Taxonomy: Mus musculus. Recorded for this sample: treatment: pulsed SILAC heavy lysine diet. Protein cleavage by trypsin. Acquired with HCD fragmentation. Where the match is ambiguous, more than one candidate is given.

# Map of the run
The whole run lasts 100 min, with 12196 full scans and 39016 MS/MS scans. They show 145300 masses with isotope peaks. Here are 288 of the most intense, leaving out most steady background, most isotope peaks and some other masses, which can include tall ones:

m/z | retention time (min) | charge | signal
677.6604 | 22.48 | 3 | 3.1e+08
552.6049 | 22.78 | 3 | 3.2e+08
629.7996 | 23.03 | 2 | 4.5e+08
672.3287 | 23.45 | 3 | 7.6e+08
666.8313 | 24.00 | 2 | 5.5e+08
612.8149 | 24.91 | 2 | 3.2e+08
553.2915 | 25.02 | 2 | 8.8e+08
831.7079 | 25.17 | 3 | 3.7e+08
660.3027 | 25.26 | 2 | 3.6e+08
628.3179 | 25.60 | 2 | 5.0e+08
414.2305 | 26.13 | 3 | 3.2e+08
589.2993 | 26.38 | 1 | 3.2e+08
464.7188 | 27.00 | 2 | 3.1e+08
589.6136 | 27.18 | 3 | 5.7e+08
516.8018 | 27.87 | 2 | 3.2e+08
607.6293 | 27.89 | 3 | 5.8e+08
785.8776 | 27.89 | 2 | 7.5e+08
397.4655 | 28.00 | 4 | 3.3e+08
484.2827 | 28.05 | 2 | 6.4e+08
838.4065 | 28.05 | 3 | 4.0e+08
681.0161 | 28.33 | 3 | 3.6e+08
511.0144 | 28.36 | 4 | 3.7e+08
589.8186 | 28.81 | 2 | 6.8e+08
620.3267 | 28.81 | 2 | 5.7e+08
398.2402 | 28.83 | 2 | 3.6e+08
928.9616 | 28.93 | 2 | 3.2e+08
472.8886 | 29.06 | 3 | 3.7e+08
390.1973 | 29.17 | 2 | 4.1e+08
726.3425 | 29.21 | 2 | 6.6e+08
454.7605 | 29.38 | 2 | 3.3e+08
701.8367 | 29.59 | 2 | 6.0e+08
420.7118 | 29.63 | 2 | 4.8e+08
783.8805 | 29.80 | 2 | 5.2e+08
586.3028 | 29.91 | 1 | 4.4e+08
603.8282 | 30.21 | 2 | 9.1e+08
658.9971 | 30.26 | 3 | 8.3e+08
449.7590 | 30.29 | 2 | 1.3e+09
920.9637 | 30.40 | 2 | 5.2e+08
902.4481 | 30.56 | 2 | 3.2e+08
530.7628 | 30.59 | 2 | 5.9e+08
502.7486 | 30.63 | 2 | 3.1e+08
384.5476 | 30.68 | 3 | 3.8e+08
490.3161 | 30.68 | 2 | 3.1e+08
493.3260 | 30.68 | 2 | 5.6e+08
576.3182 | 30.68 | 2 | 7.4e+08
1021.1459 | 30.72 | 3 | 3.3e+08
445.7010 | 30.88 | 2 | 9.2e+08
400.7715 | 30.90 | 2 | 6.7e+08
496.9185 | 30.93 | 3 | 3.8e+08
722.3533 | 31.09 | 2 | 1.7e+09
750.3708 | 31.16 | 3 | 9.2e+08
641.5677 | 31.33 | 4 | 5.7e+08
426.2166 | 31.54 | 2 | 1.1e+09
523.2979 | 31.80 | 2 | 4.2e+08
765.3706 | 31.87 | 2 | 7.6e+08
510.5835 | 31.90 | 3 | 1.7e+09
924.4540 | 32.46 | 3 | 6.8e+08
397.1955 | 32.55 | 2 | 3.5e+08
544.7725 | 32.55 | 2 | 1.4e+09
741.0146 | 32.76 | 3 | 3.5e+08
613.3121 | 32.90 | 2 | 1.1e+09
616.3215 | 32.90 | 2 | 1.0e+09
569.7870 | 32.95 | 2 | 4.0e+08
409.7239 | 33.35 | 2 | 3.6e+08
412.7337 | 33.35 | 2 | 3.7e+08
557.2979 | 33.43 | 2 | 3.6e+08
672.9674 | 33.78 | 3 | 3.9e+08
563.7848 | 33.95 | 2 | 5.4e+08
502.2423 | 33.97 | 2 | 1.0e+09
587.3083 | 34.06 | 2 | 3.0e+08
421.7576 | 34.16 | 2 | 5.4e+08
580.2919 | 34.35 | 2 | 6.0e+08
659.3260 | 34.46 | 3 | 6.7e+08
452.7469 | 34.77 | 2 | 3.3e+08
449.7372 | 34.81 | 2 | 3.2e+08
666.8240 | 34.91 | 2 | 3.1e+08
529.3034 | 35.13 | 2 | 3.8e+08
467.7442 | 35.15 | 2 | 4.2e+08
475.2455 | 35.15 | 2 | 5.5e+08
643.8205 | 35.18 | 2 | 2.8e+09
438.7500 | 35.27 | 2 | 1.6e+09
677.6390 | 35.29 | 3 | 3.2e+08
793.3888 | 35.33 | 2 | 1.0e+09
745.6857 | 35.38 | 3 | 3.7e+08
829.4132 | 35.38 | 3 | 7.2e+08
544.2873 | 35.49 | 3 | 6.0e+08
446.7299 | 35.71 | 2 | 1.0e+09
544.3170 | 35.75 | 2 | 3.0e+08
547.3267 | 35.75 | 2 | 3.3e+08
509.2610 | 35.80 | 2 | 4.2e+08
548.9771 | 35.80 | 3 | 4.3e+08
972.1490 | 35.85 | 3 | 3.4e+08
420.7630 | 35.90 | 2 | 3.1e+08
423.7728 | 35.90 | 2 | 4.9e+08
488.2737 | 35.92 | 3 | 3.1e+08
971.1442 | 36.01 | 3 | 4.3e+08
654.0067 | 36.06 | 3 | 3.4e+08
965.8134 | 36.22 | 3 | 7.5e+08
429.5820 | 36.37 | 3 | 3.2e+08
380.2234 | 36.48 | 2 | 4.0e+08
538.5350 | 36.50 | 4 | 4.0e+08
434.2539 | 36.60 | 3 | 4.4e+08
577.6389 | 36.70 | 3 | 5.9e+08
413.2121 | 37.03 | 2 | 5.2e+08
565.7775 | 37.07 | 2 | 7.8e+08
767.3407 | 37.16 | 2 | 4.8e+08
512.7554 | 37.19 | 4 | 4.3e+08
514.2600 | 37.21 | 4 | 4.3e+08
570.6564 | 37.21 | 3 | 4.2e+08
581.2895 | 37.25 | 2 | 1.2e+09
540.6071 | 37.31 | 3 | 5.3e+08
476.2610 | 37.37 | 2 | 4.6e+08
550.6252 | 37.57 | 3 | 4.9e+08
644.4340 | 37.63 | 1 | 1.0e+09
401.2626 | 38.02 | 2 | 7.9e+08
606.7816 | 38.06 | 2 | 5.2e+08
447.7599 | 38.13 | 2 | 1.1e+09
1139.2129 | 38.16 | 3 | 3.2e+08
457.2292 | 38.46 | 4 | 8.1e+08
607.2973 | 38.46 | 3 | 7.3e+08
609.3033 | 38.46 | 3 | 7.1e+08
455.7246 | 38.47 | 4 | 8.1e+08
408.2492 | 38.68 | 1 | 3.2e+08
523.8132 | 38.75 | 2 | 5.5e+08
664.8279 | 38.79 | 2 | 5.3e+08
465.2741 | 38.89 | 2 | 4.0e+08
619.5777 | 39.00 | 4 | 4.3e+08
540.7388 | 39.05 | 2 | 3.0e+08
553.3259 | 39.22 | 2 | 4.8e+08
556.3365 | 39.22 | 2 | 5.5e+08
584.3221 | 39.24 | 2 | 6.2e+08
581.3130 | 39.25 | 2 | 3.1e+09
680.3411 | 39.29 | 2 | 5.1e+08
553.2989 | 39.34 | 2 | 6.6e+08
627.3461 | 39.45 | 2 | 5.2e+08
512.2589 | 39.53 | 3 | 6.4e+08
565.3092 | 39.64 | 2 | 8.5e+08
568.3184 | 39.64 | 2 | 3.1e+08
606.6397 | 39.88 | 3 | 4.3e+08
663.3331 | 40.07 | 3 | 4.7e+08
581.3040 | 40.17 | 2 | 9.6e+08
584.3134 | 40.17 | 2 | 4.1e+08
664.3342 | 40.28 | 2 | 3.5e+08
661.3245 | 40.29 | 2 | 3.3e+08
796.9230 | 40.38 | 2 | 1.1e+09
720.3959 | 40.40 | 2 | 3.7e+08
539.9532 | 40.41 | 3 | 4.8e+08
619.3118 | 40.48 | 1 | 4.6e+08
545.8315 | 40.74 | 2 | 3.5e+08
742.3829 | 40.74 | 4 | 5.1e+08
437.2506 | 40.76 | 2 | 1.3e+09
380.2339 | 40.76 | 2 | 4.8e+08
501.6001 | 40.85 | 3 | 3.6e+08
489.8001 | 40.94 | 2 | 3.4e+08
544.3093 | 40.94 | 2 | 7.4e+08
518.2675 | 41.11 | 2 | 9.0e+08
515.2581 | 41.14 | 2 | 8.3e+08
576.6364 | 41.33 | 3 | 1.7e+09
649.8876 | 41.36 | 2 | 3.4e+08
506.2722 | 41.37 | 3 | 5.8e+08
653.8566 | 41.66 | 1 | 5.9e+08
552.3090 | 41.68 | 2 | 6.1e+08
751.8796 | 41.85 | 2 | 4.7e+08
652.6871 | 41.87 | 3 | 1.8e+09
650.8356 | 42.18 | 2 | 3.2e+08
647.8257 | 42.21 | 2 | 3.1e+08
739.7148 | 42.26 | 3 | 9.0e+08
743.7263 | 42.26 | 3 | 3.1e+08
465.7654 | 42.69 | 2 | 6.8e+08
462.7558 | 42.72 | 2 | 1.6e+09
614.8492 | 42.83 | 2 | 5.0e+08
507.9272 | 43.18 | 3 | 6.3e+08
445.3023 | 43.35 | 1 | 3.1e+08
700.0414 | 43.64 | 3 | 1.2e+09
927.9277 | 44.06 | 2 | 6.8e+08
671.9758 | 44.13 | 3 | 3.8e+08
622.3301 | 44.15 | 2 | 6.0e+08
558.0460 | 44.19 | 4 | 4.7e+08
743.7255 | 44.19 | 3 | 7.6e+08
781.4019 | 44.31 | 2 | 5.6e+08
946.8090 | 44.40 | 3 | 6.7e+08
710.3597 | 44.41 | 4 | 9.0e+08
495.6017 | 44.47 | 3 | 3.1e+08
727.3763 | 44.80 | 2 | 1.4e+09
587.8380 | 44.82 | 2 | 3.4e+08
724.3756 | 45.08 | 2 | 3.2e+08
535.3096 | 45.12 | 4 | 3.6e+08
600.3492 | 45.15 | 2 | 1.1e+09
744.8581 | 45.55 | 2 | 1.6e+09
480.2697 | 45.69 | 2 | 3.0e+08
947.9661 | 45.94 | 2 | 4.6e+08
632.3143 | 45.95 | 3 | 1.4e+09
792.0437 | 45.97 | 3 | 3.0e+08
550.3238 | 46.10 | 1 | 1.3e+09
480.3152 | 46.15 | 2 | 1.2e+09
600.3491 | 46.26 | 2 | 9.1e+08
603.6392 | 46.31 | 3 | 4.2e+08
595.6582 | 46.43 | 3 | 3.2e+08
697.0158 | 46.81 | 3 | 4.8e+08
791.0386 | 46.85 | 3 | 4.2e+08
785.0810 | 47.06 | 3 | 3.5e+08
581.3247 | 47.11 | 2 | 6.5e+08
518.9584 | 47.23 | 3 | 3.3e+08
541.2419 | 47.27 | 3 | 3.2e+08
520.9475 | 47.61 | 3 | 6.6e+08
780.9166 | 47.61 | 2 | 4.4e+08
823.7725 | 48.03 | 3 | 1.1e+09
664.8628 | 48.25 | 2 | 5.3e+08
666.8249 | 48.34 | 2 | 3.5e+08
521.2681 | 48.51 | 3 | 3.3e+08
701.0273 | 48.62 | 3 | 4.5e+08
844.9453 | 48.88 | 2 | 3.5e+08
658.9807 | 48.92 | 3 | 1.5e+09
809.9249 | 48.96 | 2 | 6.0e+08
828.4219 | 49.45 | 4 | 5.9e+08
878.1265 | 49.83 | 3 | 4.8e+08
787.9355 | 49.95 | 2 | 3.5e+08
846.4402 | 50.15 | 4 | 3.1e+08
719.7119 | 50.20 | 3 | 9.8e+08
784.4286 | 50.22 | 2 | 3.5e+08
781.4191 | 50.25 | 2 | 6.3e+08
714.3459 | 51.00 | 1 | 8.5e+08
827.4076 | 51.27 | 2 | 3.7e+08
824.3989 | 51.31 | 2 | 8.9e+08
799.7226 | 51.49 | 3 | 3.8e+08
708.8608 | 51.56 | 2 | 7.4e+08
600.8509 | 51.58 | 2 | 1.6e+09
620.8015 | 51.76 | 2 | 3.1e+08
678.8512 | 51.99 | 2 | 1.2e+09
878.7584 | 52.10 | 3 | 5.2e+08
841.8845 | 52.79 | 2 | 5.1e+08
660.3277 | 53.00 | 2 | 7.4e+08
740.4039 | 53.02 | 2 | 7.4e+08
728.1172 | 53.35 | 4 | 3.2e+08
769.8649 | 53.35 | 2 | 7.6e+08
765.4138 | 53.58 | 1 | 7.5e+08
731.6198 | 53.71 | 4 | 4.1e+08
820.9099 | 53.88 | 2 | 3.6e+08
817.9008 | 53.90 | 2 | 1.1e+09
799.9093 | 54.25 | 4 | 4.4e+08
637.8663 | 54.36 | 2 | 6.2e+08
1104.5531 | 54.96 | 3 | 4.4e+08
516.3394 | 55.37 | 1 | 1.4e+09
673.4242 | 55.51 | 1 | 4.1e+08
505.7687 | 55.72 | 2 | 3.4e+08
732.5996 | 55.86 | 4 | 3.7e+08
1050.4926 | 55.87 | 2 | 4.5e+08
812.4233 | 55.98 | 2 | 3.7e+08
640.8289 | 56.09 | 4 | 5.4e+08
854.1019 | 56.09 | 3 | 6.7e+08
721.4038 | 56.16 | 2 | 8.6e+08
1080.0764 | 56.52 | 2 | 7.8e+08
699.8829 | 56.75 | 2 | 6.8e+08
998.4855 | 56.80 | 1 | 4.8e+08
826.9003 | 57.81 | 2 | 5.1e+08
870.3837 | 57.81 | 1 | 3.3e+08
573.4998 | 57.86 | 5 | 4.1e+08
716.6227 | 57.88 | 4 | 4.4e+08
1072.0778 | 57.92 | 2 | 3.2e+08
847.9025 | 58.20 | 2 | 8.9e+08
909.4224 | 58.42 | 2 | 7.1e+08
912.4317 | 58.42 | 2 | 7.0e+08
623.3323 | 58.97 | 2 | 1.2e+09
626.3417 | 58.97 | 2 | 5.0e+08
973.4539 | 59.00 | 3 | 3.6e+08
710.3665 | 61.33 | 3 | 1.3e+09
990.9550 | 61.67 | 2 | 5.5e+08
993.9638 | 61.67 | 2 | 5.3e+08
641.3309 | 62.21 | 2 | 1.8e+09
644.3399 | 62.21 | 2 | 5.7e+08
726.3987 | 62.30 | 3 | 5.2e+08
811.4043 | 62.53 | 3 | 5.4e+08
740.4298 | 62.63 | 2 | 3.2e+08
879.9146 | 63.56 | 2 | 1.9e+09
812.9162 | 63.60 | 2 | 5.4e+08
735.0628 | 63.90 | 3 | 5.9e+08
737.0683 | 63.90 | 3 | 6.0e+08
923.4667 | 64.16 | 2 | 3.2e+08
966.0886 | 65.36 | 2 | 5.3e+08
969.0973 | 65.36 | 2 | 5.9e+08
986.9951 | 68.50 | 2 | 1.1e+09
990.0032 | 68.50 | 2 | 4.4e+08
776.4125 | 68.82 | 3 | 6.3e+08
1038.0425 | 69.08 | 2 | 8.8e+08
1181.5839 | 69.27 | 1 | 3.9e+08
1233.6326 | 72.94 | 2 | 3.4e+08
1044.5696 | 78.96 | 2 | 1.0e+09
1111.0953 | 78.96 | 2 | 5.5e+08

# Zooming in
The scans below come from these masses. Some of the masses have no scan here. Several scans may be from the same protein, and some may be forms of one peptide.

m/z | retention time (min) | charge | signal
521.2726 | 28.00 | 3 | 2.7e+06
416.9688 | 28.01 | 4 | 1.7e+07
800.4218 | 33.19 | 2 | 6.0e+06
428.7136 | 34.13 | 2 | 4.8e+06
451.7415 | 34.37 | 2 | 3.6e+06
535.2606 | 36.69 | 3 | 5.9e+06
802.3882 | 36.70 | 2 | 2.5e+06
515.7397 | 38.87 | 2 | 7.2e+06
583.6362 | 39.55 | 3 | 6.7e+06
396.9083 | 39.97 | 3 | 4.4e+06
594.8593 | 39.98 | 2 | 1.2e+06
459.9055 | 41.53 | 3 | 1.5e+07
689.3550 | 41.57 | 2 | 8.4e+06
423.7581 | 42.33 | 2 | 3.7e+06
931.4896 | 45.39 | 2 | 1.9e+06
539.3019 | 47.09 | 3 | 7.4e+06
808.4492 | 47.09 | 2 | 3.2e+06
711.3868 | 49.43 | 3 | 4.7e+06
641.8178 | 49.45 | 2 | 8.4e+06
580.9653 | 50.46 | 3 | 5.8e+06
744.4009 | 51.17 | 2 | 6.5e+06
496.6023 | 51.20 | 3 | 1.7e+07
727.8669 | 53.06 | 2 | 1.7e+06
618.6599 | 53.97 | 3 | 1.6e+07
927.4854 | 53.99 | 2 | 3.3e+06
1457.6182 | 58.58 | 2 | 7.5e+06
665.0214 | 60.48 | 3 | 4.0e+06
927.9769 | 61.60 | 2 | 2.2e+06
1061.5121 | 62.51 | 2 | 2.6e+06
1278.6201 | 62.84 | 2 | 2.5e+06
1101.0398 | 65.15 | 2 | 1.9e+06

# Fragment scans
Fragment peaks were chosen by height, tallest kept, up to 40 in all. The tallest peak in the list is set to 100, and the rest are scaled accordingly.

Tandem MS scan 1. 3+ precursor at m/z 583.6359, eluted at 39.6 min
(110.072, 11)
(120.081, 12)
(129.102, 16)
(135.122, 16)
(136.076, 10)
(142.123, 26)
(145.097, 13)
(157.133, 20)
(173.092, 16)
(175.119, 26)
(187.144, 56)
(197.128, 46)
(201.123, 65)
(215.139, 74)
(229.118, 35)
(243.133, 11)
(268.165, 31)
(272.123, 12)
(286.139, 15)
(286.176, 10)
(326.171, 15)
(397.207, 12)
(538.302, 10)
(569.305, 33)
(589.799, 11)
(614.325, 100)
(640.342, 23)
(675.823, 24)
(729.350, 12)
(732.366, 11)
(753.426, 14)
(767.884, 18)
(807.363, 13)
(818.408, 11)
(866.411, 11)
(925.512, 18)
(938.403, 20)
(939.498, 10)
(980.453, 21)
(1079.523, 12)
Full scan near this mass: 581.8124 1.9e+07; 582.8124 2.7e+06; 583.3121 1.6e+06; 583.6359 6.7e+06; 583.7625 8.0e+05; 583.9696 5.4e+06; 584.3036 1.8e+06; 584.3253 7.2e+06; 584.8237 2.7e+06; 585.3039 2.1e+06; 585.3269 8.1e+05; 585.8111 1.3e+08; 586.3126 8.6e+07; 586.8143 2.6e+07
Annotated peaks: H immonium (110.072), internal TA-CO (145.097), internal TA (173.092), y1 (175.119), a2 (187.144), b2-H2O (197.128), b2 (215.139), b3-H2O (268.165), internal GDV (272.123), internal IGD (286.139), b3 (286.176), y11^2 (589.799), y6 (614.325), y13^2 (675.823), y7 (729.350), y14^2 (732.366), y15^2 (767.884), y16^2 (818.408), y8 (866.411), y9 (980.453), y10 (1079.523)
Assignment: ITAIGDVVNHDPAVGDR (99%)
From: Glycogen phosphorylase, muscle form (Pygm, Q9WUB3)

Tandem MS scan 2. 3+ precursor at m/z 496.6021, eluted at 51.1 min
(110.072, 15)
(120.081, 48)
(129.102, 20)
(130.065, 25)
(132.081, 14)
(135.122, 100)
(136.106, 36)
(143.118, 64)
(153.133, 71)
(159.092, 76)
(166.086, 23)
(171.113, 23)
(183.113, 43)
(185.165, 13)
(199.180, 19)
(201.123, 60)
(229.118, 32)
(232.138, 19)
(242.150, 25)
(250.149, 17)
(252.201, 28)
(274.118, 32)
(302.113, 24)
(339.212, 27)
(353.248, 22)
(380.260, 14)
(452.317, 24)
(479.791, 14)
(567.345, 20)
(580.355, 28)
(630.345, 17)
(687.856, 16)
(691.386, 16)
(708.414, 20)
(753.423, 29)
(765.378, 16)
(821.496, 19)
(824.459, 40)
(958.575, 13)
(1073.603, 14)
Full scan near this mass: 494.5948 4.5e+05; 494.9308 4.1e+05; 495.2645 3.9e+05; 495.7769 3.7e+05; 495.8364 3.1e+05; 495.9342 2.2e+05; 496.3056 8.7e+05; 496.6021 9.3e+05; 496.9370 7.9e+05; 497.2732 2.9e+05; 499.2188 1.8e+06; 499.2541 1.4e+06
Annotated peaks: y1-H2O (135.122), y1-NH3 (136.106), y1 (153.133), W immonium (159.092), a2 (201.123), b2 (229.118), internal DK[Label:13C(6)] (250.149), y2 (252.201), internal DW-CO (274.118), internal DW (302.113), y3 (353.248), y4 (452.317), y8^2 (479.791), y5 (567.345), y10^2 (630.345), y11^2 (687.856), y6 (753.423), y7 (824.459), y8 (958.575), y9 (1073.603)
Assignment: LDWDK[Label:13C(6)]AWDVTVK[Label:13C(6)] (99%)
From: Glycogen phosphorylase, muscle form (Pygm, Q9WUB3)

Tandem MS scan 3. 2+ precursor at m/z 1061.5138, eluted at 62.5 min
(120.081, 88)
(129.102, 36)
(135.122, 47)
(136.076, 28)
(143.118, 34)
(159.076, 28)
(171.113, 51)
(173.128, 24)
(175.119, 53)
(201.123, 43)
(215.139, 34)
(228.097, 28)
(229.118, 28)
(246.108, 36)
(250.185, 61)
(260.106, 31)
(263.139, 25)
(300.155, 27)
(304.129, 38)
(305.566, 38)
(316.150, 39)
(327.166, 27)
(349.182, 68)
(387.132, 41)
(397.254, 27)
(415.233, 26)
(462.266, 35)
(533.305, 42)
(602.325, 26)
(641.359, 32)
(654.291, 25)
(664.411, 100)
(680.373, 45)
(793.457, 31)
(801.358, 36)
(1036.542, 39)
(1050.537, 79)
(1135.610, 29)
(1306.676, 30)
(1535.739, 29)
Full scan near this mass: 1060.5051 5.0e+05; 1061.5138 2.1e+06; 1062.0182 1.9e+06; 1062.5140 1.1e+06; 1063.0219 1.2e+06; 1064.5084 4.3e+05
Annotated peaks: F immonium (120.081), b2 (159.076), y1 (175.119), b3-H2O (228.097), b3 (246.108), internal SID (316.150), y3 (349.182), y4 (462.266), y5 (533.305), y6 (680.373), y7 (793.457), y9 (1036.542), y10 (1135.610), y12 (1306.676), y14 (1535.739)
Assignment: SASIDLNDGNVQDIFALSSR (90%)
From: Kelch-like protein 41 (Klhl41, A2AUC9)

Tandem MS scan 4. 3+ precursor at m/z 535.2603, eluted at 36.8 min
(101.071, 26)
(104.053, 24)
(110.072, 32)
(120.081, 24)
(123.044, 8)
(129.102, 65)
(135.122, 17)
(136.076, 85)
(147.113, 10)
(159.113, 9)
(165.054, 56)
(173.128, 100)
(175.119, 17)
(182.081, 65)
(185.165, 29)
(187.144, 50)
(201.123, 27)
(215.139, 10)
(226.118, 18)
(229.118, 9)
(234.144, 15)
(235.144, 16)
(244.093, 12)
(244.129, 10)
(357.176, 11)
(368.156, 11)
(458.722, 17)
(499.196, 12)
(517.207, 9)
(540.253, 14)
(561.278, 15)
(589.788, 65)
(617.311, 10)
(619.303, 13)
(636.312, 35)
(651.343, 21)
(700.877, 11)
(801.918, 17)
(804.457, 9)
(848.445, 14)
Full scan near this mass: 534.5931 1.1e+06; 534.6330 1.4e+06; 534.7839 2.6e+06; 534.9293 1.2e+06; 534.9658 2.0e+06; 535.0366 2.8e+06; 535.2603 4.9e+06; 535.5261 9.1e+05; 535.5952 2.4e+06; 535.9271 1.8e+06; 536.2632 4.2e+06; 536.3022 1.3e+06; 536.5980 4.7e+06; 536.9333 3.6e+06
Annotated peaks: M immonium (104.053), H immonium (110.072), Y immonium (136.076), y1 (182.081), b4^2 (229.118), a2 (235.144), y8-H2O^2 (458.722), b10^2 (561.278), b11^2 (589.788)
Assignment: VYGHNVISHNGMIY (70%); else something unlisted (30%)
From: Kelch-like protein 41 (Klhl41, A2AUC9), if the peptide is right

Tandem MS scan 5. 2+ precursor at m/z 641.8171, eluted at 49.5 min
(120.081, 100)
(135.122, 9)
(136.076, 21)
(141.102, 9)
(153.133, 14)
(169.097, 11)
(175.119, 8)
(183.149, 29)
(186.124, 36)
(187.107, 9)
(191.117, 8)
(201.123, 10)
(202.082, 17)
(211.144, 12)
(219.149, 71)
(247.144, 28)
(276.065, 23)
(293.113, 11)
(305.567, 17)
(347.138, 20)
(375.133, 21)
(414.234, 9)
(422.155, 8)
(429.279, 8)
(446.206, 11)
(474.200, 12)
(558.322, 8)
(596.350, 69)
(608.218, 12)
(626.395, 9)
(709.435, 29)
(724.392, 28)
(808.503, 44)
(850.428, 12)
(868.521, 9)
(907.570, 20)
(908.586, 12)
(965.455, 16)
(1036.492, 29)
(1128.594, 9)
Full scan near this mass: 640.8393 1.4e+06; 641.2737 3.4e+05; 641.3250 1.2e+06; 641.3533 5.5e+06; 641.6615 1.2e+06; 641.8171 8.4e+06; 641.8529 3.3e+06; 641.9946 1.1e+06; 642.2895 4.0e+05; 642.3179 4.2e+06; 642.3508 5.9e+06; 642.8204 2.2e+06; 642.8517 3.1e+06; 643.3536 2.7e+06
Annotated peaks: F immonium (120.081), y1-H2O (135.122), Y immonium (136.076), y1 (153.133), a2 (219.149), b2 (247.144), internal YEE (422.155), y3 (429.279), y4 (558.322), y6 (850.428), y7 (965.455), y8 (1036.492)
Assignment: VFADYEEYIK[Label:13C(6)] (99%)
From: Glycogen phosphorylase, muscle form (Pygm, Q9WUB3)

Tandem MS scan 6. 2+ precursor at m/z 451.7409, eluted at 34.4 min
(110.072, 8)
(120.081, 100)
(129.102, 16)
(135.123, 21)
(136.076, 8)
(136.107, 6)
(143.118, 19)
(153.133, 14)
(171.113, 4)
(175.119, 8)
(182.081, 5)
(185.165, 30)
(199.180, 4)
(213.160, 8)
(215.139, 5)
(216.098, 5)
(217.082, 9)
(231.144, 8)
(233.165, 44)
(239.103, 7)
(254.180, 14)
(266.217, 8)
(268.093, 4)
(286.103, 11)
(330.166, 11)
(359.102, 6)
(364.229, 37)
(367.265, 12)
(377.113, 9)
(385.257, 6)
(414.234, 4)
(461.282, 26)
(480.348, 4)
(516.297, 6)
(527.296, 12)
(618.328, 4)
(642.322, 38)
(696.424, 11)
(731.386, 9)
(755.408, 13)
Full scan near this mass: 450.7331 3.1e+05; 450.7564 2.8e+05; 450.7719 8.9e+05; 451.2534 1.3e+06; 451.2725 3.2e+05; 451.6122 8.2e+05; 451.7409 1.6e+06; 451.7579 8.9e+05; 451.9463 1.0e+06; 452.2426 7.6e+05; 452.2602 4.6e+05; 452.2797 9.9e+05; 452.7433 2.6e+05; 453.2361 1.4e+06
Annotated peaks: F immonium (120.081), y1-H2O (135.123), y1-NH3 (136.107), y1 (153.133), internal TL (215.139), a2 (233.165), y2 (266.217), internal DC[Carbamidomethyl]T-H2O (359.102), y3 (367.265), internal DC[Carbamidomethyl]T (377.113), y4 (527.296), y5 (642.322), y6 (755.408)
Assignment: FIDC[Carbamidomethyl]TLK[Label:13C(6)] (99%)
From: Kelch-like protein 41 (Klhl41, A2AUC9)

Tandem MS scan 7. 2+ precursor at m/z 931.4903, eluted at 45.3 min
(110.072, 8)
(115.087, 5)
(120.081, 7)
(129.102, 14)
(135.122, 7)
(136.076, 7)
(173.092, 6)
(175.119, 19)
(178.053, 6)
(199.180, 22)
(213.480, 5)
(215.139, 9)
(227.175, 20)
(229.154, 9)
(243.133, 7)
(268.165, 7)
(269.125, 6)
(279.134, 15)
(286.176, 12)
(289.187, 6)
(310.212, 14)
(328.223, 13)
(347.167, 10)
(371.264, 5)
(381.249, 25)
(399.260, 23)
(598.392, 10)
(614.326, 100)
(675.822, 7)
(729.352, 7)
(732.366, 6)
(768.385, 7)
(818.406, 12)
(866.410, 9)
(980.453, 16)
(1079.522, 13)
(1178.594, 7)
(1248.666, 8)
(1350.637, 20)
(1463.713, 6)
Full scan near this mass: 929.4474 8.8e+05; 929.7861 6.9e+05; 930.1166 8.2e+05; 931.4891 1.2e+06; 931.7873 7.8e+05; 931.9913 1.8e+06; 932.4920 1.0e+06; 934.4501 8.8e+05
Relative to scan 1, this peptide measures about 113.08 Da heavier. Shared peaks include that scan's y6, y7, y8, y9, y10, y13^2, y14^2 and y16^2. Moved by the same mass: scan 1's b2 to 328.223 (b3 here), b3 to 399.260 (b4 here).
Annotated peaks: H immonium (110.072), internal TA (173.092), y1 (175.119), a2 (199.180), internal IT (215.139), b2 (227.175), internal PAV (268.165), internal ITA (286.176), b3-H2O (310.212), b3 (328.223), y3 (347.167), a4 (371.264), b4-H2O (381.249), b4 (399.260), y6 (614.326), y13^2 (675.822), y7 (729.352), y14^2 (732.366), y16^2 (818.406), y8 (866.410), y9 (980.453), y10 (1079.522), y11 (1178.594), b12 (1248.666), y13 (1350.637), y14 (1463.713)
Assignment: LITAIGDVVNHDPAVGDR (99%)
From: Glycogen phosphorylase, muscle form (Pygm, Q9WUB3)

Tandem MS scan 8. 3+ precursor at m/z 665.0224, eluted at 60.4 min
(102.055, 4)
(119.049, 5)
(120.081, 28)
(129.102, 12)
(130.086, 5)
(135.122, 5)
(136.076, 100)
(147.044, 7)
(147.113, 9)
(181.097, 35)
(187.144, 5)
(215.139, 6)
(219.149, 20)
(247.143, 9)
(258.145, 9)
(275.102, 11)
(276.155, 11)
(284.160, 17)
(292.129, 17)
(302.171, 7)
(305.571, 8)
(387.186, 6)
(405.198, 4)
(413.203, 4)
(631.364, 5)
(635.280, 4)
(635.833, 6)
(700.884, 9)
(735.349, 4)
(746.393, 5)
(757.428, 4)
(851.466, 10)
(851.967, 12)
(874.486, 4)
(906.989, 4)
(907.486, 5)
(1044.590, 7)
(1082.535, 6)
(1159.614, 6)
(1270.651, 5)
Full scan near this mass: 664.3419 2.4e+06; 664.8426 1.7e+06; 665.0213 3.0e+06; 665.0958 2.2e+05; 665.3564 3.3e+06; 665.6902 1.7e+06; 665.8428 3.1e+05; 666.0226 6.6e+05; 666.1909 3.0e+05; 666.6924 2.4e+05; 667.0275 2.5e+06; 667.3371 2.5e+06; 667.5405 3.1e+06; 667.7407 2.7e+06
Annotated peaks: E immonium (102.055), y1-H2O (129.102), y1-NH3 (130.086), Y immonium (136.076), y1 (147.113), internal TL-CO (187.144), internal TL (215.139), y2-H2O (258.145), b2-NH3 (275.102), y2 (276.155), internal STL-H2O (284.160), b2 (292.129), internal STL (302.171), y3-H2O (387.186), y3 (405.198), y5 (631.364), y11-NH3^2 (635.833), y12^2 (700.884), y6 (746.393), y13^2 (757.428), y15^2 (851.466), y15^2+i (851.967), y7 (874.486), y16-NH3^2 (906.989), y16-NH3^2+i (907.486), y9 (1044.590), y10 (1159.614), y11-NH3 (1270.651)
Assignment: YQSTLLQDGLKDLLEEK (99%)
From: Kelch-like protein 41 (Klhl41, A2AUC9)

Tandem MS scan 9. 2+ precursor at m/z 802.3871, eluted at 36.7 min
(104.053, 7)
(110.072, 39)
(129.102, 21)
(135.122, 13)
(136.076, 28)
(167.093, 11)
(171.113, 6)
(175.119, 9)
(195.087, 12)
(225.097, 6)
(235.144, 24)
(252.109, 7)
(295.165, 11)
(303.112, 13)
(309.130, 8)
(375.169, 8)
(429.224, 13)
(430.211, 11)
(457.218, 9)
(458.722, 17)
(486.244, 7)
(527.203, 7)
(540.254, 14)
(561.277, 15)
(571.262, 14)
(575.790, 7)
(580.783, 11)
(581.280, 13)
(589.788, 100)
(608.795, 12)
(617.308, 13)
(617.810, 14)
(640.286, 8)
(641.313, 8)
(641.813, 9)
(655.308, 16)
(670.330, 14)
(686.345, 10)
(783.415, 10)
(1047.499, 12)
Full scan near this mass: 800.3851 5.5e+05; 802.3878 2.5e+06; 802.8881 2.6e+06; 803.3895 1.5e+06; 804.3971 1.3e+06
Annotated peaks: M immonium (104.053), H immonium (110.072), Y immonium (136.076), internal GH-CO (167.093), internal GH (195.087), internal SH (225.097), a2 (235.144), internal HN (252.109), y2 (295.165), internal NGM (303.112), internal GHN (309.130), a4 (429.224), b4 (457.218), y8-H2O^2 (458.722), b10^2 (561.277), b5 (571.262), b11-H2O^2 (580.783), b11-NH3^2 (581.280), b11^2 (589.788), b12^2 (655.308), b6 (670.330), b7 (783.415)
Assignment: VYGHNVISHNGMIY (99%)
From: Kelch-like protein 41 (Klhl41, A2AUC9)

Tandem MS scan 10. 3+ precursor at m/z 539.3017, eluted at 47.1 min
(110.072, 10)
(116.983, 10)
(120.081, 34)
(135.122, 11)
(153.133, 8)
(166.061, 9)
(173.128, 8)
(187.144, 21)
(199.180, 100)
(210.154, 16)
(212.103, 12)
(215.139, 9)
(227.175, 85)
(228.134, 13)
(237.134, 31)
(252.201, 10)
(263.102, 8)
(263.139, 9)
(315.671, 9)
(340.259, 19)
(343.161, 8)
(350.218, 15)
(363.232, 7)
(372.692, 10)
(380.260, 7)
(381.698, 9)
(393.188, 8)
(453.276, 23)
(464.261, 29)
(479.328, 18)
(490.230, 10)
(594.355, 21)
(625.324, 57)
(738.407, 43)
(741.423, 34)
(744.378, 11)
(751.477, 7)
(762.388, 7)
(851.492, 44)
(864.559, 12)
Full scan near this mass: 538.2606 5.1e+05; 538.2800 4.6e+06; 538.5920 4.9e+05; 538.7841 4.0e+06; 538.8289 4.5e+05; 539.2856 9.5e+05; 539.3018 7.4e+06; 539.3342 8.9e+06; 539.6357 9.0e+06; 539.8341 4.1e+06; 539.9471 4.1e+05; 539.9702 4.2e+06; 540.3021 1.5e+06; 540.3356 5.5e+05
Annotated peaks: H immonium (110.072), F immonium (120.081), y1-H2O (135.122), y1 (153.133), b2 (237.134), y2 (252.201), internal DVQ (343.161), b3 (350.218), y3-NH3 (363.232), b7-H2O^2 (372.692), y3 (380.260), b7^2 (381.698), b4 (464.261), y4 (479.328), internal FDVQ (490.230), y5 (594.355), y11-NH3^2 (625.324), y6 (741.423), b7-H2O (744.378), b7 (762.388)
Assignment: VHINPNSLFDVQVK[Label:13C(6)] (99%)
From: Glycogen phosphorylase, muscle form (Pygm, Q9WUB3)

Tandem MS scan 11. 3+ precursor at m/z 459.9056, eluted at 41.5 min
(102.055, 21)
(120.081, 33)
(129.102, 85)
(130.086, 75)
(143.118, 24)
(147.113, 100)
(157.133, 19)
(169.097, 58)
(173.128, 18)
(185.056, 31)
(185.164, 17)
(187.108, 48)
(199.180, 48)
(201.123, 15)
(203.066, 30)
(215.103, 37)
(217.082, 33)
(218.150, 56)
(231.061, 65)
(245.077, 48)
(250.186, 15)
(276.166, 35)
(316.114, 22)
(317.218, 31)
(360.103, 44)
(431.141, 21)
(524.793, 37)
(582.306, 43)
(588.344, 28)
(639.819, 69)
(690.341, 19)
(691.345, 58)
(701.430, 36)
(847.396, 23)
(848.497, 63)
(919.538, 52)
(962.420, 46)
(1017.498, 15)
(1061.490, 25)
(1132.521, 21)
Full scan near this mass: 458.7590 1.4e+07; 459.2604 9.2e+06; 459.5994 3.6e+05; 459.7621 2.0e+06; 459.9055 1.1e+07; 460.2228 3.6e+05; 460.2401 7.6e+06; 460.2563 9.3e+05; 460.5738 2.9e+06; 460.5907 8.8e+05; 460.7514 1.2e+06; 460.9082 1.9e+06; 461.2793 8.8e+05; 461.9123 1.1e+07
Annotated peaks: E immonium (102.055), F immonium (120.081), y1-H2O (129.102), y1-NH3 (130.086), y1 (147.113), a2 (187.108), y2-NH3 (201.123), internal DD-CO (203.066), b2 (215.103), internal DE-CO (217.082), y2 (218.150), internal DD (231.061), internal DE (245.077), internal DEA (316.114), y3 (317.218), internal DDE (360.103), internal DDEA (431.141), y9^2 (524.793), y10^2 (582.306), y5 (588.344), y11^2 (639.819), y6 (701.430), y7 (848.497), y8 (919.538), b9 (1061.490)
Assignment: VDDEAFIRDVAK (99%)
From: Glycogen phosphorylase, muscle form (Pygm, Q9WUB3) (or a close relative)

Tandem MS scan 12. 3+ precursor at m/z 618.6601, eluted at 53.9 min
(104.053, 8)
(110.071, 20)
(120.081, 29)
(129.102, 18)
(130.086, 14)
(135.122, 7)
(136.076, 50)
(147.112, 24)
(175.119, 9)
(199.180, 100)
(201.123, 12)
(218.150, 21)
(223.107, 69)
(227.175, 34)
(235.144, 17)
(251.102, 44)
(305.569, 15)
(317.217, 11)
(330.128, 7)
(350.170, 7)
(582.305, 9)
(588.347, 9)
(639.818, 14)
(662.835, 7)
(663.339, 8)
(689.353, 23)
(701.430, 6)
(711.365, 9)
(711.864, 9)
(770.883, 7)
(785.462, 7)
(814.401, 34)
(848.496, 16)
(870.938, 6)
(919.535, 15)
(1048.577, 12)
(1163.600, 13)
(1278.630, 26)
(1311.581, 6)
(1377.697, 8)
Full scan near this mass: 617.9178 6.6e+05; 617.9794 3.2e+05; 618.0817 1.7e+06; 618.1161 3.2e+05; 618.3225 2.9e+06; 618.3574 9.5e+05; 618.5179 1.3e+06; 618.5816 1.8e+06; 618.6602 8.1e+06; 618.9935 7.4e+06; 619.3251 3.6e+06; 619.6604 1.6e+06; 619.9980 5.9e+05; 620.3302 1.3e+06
Against scan 11, the neutral mass is about 476.26 Da heavier. Shared peaks include that scan's y2, y3, y5, y6, y7, y8, y10^2 and y11^2.
Annotated peaks: F immonium (120.081), y1-H2O (129.102), y1-NH3 (130.086), Y immonium (136.076), y1 (147.112), a2 (199.180), y2-NH3 (201.123), y2 (218.150), internal SY-CO (223.107), b2 (227.175), internal SY (251.102), y3 (317.217), internal VDD (330.128), internal SYV (350.170), y10^2 (582.305), y5 (588.347), y11^2 (639.818), y12^2 (689.353), y6 (701.430), b12^2 (711.864), y13^2 (770.883), y14^2 (814.401), y7 (848.496), y15^2 (870.938), y8 (919.535), y9 (1048.577), y10 (1163.600), y11 (1278.630), y12 (1377.697)
Assignment: LLSYVDDEAFIRDVAK (99%)
From: Glycogen phosphorylase, muscle form (Pygm, Q9WUB3)

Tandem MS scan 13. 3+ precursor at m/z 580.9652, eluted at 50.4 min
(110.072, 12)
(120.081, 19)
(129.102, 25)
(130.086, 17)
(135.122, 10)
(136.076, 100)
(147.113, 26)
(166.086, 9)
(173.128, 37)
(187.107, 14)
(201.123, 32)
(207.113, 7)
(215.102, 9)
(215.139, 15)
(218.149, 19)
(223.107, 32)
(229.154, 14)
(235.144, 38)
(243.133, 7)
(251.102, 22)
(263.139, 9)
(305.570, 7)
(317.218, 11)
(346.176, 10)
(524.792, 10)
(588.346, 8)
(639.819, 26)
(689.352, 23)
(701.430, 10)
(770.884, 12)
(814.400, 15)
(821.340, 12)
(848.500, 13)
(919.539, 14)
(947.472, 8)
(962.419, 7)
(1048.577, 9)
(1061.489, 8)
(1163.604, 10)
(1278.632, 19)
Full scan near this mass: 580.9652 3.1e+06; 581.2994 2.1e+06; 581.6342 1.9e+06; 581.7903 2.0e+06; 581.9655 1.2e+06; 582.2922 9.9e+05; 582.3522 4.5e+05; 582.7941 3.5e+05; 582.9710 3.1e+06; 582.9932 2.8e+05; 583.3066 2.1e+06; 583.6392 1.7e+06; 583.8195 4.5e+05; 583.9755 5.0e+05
Against scan 12, the neutral mass is about 113.08 Da lighter. Shared peaks include that scan's y8, y9, y10, y11, y11^2, y12^2, y13^2 and y14^2.
Annotated peaks: F immonium (120.081), y1-H2O (129.102), y1-NH3 (130.086), Y immonium (136.076), y1 (147.113), a2 (173.128), internal VD-CO (187.107), b2 (201.123), internal VD (215.102), y2 (218.149), internal SY-CO (223.107), internal YV-CO (235.144), internal SY (251.102), internal YV (263.139), y3 (317.218), b3-H2O (346.176), y9^2 (524.792), y5 (588.346), y11^2 (639.819), y12^2 (689.352), y6 (701.430), y13^2 (770.884), y14^2 (814.400), y7 (848.500), y8 (919.539), y9 (1048.577), y10 (1163.604), y11 (1278.632)
Assignment: LSYVDDEAFIRDVAK (99%)
From: Glycogen phosphorylase, muscle form (Pygm, Q9WUB3)

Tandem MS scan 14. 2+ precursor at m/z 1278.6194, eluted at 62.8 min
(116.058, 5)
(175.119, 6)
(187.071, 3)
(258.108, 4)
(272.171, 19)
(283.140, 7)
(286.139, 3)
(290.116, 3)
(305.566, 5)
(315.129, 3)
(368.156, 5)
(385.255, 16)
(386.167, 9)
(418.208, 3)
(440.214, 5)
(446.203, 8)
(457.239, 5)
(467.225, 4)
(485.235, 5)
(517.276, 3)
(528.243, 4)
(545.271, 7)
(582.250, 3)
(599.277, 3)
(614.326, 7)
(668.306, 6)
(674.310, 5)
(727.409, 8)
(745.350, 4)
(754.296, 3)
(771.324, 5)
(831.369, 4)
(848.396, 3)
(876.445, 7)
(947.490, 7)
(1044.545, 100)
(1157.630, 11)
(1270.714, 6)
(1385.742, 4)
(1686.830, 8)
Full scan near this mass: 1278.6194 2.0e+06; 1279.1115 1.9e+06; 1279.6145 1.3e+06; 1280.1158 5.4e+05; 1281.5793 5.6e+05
Annotated peaks: y1 (175.119), internal GE (187.071), internal AGE (258.108), y2 (272.171), internal GEV (286.139), internal GAGE (315.129), b5-H2O (368.156), y3 (385.255), b5 (386.167), internal NDIP (440.214), a6 (457.239), b6-H2O (467.225), b6 (485.235), internal PGYLN (545.271), b7-NH3 (582.250), b7 (599.277), y5 (614.326), y6 (727.409), b9-NH3 (754.296), b9 (771.324), y8 (947.490), y9 (1044.545), y10 (1157.630), y11 (1270.714), y12 (1385.742), y15 (1686.830)
Assignment: AGAGEVNGDVGDEDLLPGYLNDIPR (99%)
From: Kelch-like protein 41 (Klhl41, A2AUC9)

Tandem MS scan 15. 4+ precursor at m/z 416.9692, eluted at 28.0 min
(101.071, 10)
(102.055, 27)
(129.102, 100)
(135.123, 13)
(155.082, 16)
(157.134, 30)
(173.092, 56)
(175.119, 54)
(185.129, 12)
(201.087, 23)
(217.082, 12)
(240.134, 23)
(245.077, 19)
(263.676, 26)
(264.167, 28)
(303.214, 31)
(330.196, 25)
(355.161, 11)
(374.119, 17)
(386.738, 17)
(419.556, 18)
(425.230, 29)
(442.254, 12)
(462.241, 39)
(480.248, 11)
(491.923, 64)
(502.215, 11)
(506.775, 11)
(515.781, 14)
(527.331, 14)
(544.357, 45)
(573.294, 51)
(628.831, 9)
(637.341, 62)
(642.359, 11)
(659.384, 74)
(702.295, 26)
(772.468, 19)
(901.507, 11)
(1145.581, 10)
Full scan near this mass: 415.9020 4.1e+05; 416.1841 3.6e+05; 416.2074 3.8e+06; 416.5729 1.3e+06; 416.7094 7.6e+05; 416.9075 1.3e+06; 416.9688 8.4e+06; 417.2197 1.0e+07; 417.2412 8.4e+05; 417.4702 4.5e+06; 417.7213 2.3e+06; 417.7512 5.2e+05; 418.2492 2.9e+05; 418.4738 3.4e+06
Annotated peaks: Q immonium (101.071), E immonium (102.055), y1-H2O (129.102), y4-NH3^2 (264.167), y2 (303.214), y5^2 (330.196), y6^2 (386.738), y4-NH3 (527.331), y4 (544.357), y5-NH3 (642.359), y5 (659.384), y6 (772.468)
Assignment: IGEDYISDLDQLRK (90%)
From: Glycogen phosphorylase, muscle form (Pygm, Q9WUB3)

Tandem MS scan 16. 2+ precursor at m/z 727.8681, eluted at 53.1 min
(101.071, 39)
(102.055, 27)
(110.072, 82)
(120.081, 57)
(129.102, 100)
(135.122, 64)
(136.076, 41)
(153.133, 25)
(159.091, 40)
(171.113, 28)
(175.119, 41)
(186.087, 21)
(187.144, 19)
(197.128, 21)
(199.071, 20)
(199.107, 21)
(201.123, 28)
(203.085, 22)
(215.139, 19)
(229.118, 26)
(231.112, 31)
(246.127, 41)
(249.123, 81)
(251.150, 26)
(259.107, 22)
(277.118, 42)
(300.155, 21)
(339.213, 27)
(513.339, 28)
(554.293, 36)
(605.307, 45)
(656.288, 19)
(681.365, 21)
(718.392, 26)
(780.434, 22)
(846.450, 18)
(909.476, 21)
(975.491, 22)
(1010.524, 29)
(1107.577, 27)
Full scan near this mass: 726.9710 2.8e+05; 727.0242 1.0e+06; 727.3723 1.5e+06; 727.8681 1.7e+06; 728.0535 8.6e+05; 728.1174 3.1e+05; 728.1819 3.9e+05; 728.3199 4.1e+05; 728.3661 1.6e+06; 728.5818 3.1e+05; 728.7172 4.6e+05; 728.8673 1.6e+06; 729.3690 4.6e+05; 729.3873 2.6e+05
Annotated peaks: a1 (102.055), F immonium (120.081), y1-H2O (135.122), y1 (153.133), W immonium (159.091), a2 (249.123), b2-H2O (259.107), b2 (277.118), y2 (339.213), y9^2 (554.293), internal PTEVND (656.288), y5 (681.365), y6 (780.434), y7 (909.476), y8 (1010.524), y9 (1107.577)
Assignment: EFAPTEVNDIWK[Label:13C(6)] (99%)
From: Kelch-like protein 41 (Klhl41, A2AUC9)

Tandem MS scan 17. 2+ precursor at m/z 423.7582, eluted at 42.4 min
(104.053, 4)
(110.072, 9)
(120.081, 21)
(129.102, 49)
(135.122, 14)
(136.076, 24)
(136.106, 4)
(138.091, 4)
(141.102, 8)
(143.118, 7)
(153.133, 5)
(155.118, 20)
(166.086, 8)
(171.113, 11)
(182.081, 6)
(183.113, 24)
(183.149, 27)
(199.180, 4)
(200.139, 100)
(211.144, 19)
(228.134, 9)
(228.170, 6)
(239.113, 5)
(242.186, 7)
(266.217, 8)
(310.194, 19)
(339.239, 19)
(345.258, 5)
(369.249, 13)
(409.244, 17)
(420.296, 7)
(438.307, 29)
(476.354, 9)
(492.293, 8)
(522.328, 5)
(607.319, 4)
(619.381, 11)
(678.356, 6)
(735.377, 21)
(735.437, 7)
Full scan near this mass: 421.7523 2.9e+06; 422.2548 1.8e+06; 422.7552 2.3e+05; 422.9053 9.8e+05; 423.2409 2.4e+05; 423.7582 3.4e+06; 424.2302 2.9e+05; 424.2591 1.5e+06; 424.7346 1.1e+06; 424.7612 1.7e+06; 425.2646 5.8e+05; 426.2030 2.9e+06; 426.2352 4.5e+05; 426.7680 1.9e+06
Annotated peaks: Y immonium (136.076), y1 (182.081), a2 (200.139), b2 (228.134), y5^2 (310.194), internal PIK (339.239), y3 (409.244), internal PIKV (438.307), y4 (522.328), y5 (619.381)
Assignment: NLPIKVY (55%); else something unlisted (45%)
From: Kelch-like protein 41 (Klhl41, A2AUC9), if the peptide is right

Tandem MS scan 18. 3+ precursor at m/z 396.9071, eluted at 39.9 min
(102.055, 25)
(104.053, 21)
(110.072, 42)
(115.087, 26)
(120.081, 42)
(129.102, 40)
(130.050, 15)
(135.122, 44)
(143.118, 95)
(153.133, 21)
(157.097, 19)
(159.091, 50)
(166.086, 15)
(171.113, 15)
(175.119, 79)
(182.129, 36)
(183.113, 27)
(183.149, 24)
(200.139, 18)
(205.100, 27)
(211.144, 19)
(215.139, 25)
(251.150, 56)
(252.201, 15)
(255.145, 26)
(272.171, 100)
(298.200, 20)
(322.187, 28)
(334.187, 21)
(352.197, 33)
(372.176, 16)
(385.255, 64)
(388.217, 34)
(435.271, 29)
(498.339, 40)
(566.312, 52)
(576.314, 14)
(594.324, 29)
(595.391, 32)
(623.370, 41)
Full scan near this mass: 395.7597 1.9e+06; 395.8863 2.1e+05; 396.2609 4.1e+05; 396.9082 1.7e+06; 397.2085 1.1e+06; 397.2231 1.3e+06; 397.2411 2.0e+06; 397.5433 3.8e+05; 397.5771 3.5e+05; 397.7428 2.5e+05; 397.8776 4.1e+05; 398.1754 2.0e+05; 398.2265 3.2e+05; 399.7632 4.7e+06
Annotated peaks: E immonium (102.055), H immonium (110.072), y1 (175.119), internal PL-CO (183.149), internal PL (211.144), internal TL (215.139), b2 (251.150), y2-NH3 (255.145), y2 (272.171), y5^2 (298.200), b3-H2O (334.187), b3 (352.197), y3 (385.255), y4 (498.339), b5-H2O (576.314), b5 (594.324), y5 (595.391)
Assignment: LHTLEPLIPR (99%)
From: Scaffold protein ILK (Ilk, O55222)

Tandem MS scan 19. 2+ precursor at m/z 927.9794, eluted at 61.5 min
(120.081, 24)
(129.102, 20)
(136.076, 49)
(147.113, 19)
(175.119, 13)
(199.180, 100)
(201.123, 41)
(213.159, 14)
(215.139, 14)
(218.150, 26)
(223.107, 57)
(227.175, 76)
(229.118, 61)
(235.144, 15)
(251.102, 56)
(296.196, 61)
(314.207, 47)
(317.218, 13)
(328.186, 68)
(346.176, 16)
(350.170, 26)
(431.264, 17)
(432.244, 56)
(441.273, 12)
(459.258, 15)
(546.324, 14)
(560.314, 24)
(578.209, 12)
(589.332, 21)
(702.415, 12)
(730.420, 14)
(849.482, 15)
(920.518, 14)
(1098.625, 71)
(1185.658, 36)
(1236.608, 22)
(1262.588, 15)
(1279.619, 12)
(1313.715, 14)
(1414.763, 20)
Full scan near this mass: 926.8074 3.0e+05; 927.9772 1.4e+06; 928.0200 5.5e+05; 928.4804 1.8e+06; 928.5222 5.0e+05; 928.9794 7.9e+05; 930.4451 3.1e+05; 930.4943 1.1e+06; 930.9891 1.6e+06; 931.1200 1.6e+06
Against scan 12, this peptide measures about 0.99 Da heavier. Recurring here: scan 12's b2, y1, y2 and y3. Shifted by that mass: scan 12's y5 to 589.332, y6 to 702.415, y7 to 849.482, y8 to 920.518, y11 to 1279.619.
Annotated peaks: F immonium (120.081), y1-H2O (129.102), Y immonium (136.076), y1 (147.113), a2 (199.180), y2-NH3 (201.123), y2 (218.150), internal SY-CO (223.107), b2 (227.175), internal SY (251.102), b3-H2O (296.196), b3 (314.207), y3 (317.218), internal SYV (350.170), y4 (432.244), b4-H2O (459.258), y5 (589.332), y6 (702.415), y7 (849.482), y8 (920.518), y11-NH3 (1262.588), y11 (1279.619)
Assignment: LLSYVDDEAFIR[Deamidated]DVAK (90%)
From: Glycogen phosphorylase, muscle form (Pygm, Q9WUB3)

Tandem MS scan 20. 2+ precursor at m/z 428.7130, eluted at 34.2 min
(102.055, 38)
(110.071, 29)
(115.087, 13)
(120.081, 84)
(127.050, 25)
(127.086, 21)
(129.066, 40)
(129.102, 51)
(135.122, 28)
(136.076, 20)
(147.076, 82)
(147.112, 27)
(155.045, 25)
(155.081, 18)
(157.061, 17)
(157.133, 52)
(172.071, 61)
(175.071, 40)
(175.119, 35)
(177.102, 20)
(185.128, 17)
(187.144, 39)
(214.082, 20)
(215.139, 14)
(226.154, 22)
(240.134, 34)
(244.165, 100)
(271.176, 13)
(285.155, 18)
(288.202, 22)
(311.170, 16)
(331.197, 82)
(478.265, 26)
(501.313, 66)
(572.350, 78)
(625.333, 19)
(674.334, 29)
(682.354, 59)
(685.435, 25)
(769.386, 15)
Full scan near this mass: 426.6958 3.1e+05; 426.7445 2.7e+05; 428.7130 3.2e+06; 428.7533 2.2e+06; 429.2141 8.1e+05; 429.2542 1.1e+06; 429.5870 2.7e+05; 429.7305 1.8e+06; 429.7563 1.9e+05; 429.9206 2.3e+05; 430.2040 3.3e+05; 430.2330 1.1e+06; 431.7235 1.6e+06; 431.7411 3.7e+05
Annotated peaks: F immonium (120.081), y1-H2O (129.102), a2 (147.076), y1 (147.112), b2-H2O (157.061), b2 (175.071), b3-H2O (214.082), y2-H2O (226.154), y2 (244.165), y3 (331.197), y4 (478.265), y5 (625.333), y6 (682.354), y7 (769.386)
Assignment: SSGFFSPK (99%)
From: Glycogen phosphorylase, muscle form (Pygm, Q9WUB3) (or a close relative)

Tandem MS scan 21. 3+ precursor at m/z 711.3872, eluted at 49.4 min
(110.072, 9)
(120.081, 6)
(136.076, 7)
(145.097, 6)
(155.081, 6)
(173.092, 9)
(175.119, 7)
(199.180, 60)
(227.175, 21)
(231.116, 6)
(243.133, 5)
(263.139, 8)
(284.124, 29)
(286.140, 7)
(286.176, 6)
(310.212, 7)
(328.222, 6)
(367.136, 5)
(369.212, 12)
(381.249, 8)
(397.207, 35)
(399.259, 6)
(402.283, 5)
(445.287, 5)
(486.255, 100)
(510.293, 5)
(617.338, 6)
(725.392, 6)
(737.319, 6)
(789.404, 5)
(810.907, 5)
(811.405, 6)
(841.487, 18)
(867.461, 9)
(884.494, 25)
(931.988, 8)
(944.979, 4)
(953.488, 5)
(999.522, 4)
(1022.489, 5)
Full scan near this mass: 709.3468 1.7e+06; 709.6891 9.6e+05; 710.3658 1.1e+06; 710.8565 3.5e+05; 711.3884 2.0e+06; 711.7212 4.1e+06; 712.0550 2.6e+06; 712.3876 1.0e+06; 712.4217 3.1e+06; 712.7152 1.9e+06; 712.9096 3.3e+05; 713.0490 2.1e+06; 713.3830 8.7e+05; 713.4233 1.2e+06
Annotated peaks: H immonium (110.072), y1 (175.119), a2 (199.180), b2 (227.175), internal DPA (284.124), internal IGD (286.140), internal ITA (286.176), b3-H2O (310.212), b3 (328.222), internal NHD (367.136), b4-H2O (381.249), b4 (399.259), y3 (445.287), y5 (617.338), y15^2 (810.907), y15^2+i (811.405), y8 (884.494), y18-NH3^2 (944.979), y18^2 (953.488), y9 (999.522)
Assignment: LITAIGDVVNHDPAVGDR[Deamidated]LR (40%); else something unlisted (60%)
From: Glycogen phosphorylase, muscle form (Pygm, Q9WUB3), if the peptide is right

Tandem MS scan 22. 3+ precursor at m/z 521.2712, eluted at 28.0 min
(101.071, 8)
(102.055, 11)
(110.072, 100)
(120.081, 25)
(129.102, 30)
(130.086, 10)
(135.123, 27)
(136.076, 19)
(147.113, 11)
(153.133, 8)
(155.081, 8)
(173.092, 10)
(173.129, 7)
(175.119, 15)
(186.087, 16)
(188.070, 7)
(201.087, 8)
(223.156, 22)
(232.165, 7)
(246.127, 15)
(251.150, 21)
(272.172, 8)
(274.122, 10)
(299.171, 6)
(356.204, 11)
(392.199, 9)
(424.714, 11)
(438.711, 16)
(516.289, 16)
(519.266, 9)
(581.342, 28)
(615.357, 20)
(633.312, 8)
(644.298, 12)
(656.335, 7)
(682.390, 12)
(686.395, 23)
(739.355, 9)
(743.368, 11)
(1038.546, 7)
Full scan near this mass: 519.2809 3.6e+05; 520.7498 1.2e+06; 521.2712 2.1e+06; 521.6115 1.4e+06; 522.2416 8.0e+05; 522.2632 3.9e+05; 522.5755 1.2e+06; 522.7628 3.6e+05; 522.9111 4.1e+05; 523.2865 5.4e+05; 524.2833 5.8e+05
Annotated peaks: H immonium (110.072), y1 (175.119), a2 (223.156), internal LC[Carbamidomethyl]-CO (246.127), b2 (251.150), internal LC[Carbamidomethyl] (274.122), b8^2 (438.711), y5 (516.289), y6 (615.357), y13^2 (656.335), y7 (686.395), b7 (739.355), y11 (1038.546)
Assignment: HLC[Carbamidomethyl]IAGSHAVNGVAR (99%)
From: Glycogen phosphorylase, muscle form (Pygm, Q9WUB3)

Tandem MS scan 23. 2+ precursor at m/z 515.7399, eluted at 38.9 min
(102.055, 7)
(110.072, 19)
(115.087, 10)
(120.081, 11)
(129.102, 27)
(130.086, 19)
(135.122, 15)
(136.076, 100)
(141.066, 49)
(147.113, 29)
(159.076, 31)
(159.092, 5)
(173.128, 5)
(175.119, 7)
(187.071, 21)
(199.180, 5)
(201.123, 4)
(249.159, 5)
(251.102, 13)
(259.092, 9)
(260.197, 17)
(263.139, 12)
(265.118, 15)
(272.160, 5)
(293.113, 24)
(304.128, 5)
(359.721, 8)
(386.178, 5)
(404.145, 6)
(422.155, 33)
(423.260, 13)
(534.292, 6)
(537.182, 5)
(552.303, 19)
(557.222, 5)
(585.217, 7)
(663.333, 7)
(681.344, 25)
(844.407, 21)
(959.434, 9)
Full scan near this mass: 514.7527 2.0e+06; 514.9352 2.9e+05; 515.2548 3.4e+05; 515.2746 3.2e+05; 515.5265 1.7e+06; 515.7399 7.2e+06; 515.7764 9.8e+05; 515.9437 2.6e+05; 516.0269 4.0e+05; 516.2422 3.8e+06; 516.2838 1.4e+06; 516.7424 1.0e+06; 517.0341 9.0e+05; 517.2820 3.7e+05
Annotated peaks: E immonium (102.055), y1-H2O (129.102), y1-NH3 (130.086), Y immonium (136.076), y1 (147.113), a2 (159.076), b2 (187.071), internal EE (259.092), y2 (260.197), internal YE-CO (265.118), internal YE (293.113), internal YEE-H2O (404.145), internal YEE (422.155), y3 (423.260), y4-H2O (534.292), internal DYEE (537.182), y4 (552.303), internal YEEY (585.217), y5-H2O (663.333), y5 (681.344), y6 (844.407), y7 (959.434)
Assignment: ADYEEYIK (99%)
From: Glycogen phosphorylase, muscle form (Pygm, Q9WUB3)

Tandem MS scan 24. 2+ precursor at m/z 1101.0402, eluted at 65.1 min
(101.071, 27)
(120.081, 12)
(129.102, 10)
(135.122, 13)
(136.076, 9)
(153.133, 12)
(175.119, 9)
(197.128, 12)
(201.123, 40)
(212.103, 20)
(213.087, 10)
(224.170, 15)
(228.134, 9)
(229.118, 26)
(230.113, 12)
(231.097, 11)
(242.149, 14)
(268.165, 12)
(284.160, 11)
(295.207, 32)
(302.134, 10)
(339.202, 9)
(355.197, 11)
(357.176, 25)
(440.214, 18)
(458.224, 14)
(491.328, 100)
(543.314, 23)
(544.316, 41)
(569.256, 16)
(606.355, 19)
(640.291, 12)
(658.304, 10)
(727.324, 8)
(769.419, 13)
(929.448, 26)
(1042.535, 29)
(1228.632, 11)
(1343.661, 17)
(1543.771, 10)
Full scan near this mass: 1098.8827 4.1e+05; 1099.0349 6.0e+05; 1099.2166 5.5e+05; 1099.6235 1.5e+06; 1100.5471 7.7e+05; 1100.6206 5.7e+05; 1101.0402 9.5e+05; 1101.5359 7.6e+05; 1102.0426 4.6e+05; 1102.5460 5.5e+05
Annotated peaks: Q immonium (101.071), y1-H2O (135.122), Y immonium (136.076), y1 (153.133), internal PV (197.128), a2 (201.123), internal QT-H2O (212.103), internal DP (213.087), y2 (224.170), b2 (229.118), internal QT (230.113), internal TE (231.097), internal LQ (242.149), internal PVA (268.165), y3 (295.207), internal TEA (302.134), internal PVAA (339.202), b3 (357.176), b4-H2O (440.214), b4 (458.224), y5 (491.328), b5-H2O (569.256), y6 (606.355), b6-H2O (640.291), b6 (658.304), b7-H2O (727.324), y7 (769.419), y8 (929.448), y9 (1042.535), y11 (1228.632), y12 (1343.661), y14 (1543.771)
Assignment: DLQTEASLDSVLC[Carbamidomethyl]YDPVAAK[Label:13C(6)] (99%)
From: Kelch-like protein 41 (Klhl41, A2AUC9)

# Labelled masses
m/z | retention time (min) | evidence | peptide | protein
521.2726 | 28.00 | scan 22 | HLC[Carbamidomethyl]IAGSHAVNGVAR | Pygm
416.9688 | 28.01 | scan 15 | IGEDYISDLDQLRK | Pygm
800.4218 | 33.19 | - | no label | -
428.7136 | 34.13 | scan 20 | SSGFFSPK | Pygm (or a close relative)
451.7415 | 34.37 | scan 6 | FIDC[Carbamidomethyl]TLK[Label:13C(6)] | Klhl41
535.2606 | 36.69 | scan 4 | VYGHNVISHNGMIY (uncertain) | Klhl41, if the peptide is right
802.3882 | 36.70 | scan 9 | VYGHNVISHNGMIY | Klhl41
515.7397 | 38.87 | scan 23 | ADYEEYIK | Pygm
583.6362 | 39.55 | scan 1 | ITAIGDVVNHDPAVGDR | Pygm
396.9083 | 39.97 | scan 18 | LHTLEPLIPR | Ilk
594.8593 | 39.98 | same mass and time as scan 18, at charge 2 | LHTLEPLIPR | Ilk
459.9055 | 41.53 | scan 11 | VDDEAFIRDVAK | Pygm (or a close relative)
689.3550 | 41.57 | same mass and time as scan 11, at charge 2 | VDDEAFIRDVAK | Pygm (or a close relative)
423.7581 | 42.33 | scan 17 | NLPIKVY (uncertain) | Klhl41, if the peptide is right
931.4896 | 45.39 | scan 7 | LITAIGDVVNHDPAVGDR | Pygm
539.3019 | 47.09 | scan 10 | VHINPNSLFDVQVK[Label:13C(6)] | Pygm
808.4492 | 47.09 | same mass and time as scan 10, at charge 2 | VHINPNSLFDVQVK[Label:13C(6)] | Pygm
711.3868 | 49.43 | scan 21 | LITAIGDVVNHDPAVGDR[Deamidated]LR (only a guess) | Pygm, if the peptide is right
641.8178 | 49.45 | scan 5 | VFADYEEYIK[Label:13C(6)] | Pygm
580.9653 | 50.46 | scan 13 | LSYVDDEAFIRDVAK | Pygm
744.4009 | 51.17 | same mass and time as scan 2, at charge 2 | LDWDK[Label:13C(6)]AWDVTVK[Label:13C(6)] | Pygm
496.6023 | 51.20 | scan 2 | LDWDK[Label:13C(6)]AWDVTVK[Label:13C(6)] | Pygm
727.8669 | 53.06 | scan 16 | EFAPTEVNDIWK[Label:13C(6)] | Klhl41
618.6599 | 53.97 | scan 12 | LLSYVDDEAFIRDVAK | Pygm
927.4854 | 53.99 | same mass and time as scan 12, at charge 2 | LLSYVDDEAFIRDVAK | Pygm
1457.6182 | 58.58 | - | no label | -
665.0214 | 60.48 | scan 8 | YQSTLLQDGLKDLLEEK | Klhl41
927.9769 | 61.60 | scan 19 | LLSYVDDEAFIR[Deamidated]DVAK | Pygm
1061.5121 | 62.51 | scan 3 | SASIDLNDGNVQDIFALSSR | Klhl41
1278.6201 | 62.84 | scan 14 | AGAGEVNGDVGDEDLLPGYLNDIPR | Klhl41
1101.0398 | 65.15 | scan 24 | DLQTEASLDSVLC[Carbamidomethyl]YDPVAAK[Label:13C(6)] | Klhl41

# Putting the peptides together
- Scans 1, 2, 5, 7, 10, 11, 12, 13, 15, 19, 20, 22 and 23: 12 peptides of Glycogen phosphorylase, muscle form (Pygm, Q9WUB3). These scans cover residues 360-371, 444-458, 508-537, 556-569, 623-640, 747-754 and 774-783 of its 842 residues. 2 of the peptides could also come from a close relative. Scan 21 may belong here too.
- Scans 3, 6, 8, 9, 14, 16 and 24: 7 peptides of Kelch-like protein 41 (Klhl41, A2AUC9). These scans cover residues 14-30, 32-38, 93-112, 273-297, 407-426, 437-450 and 559-570 of its 606 residues. Scans 4 and 17 may belong here too.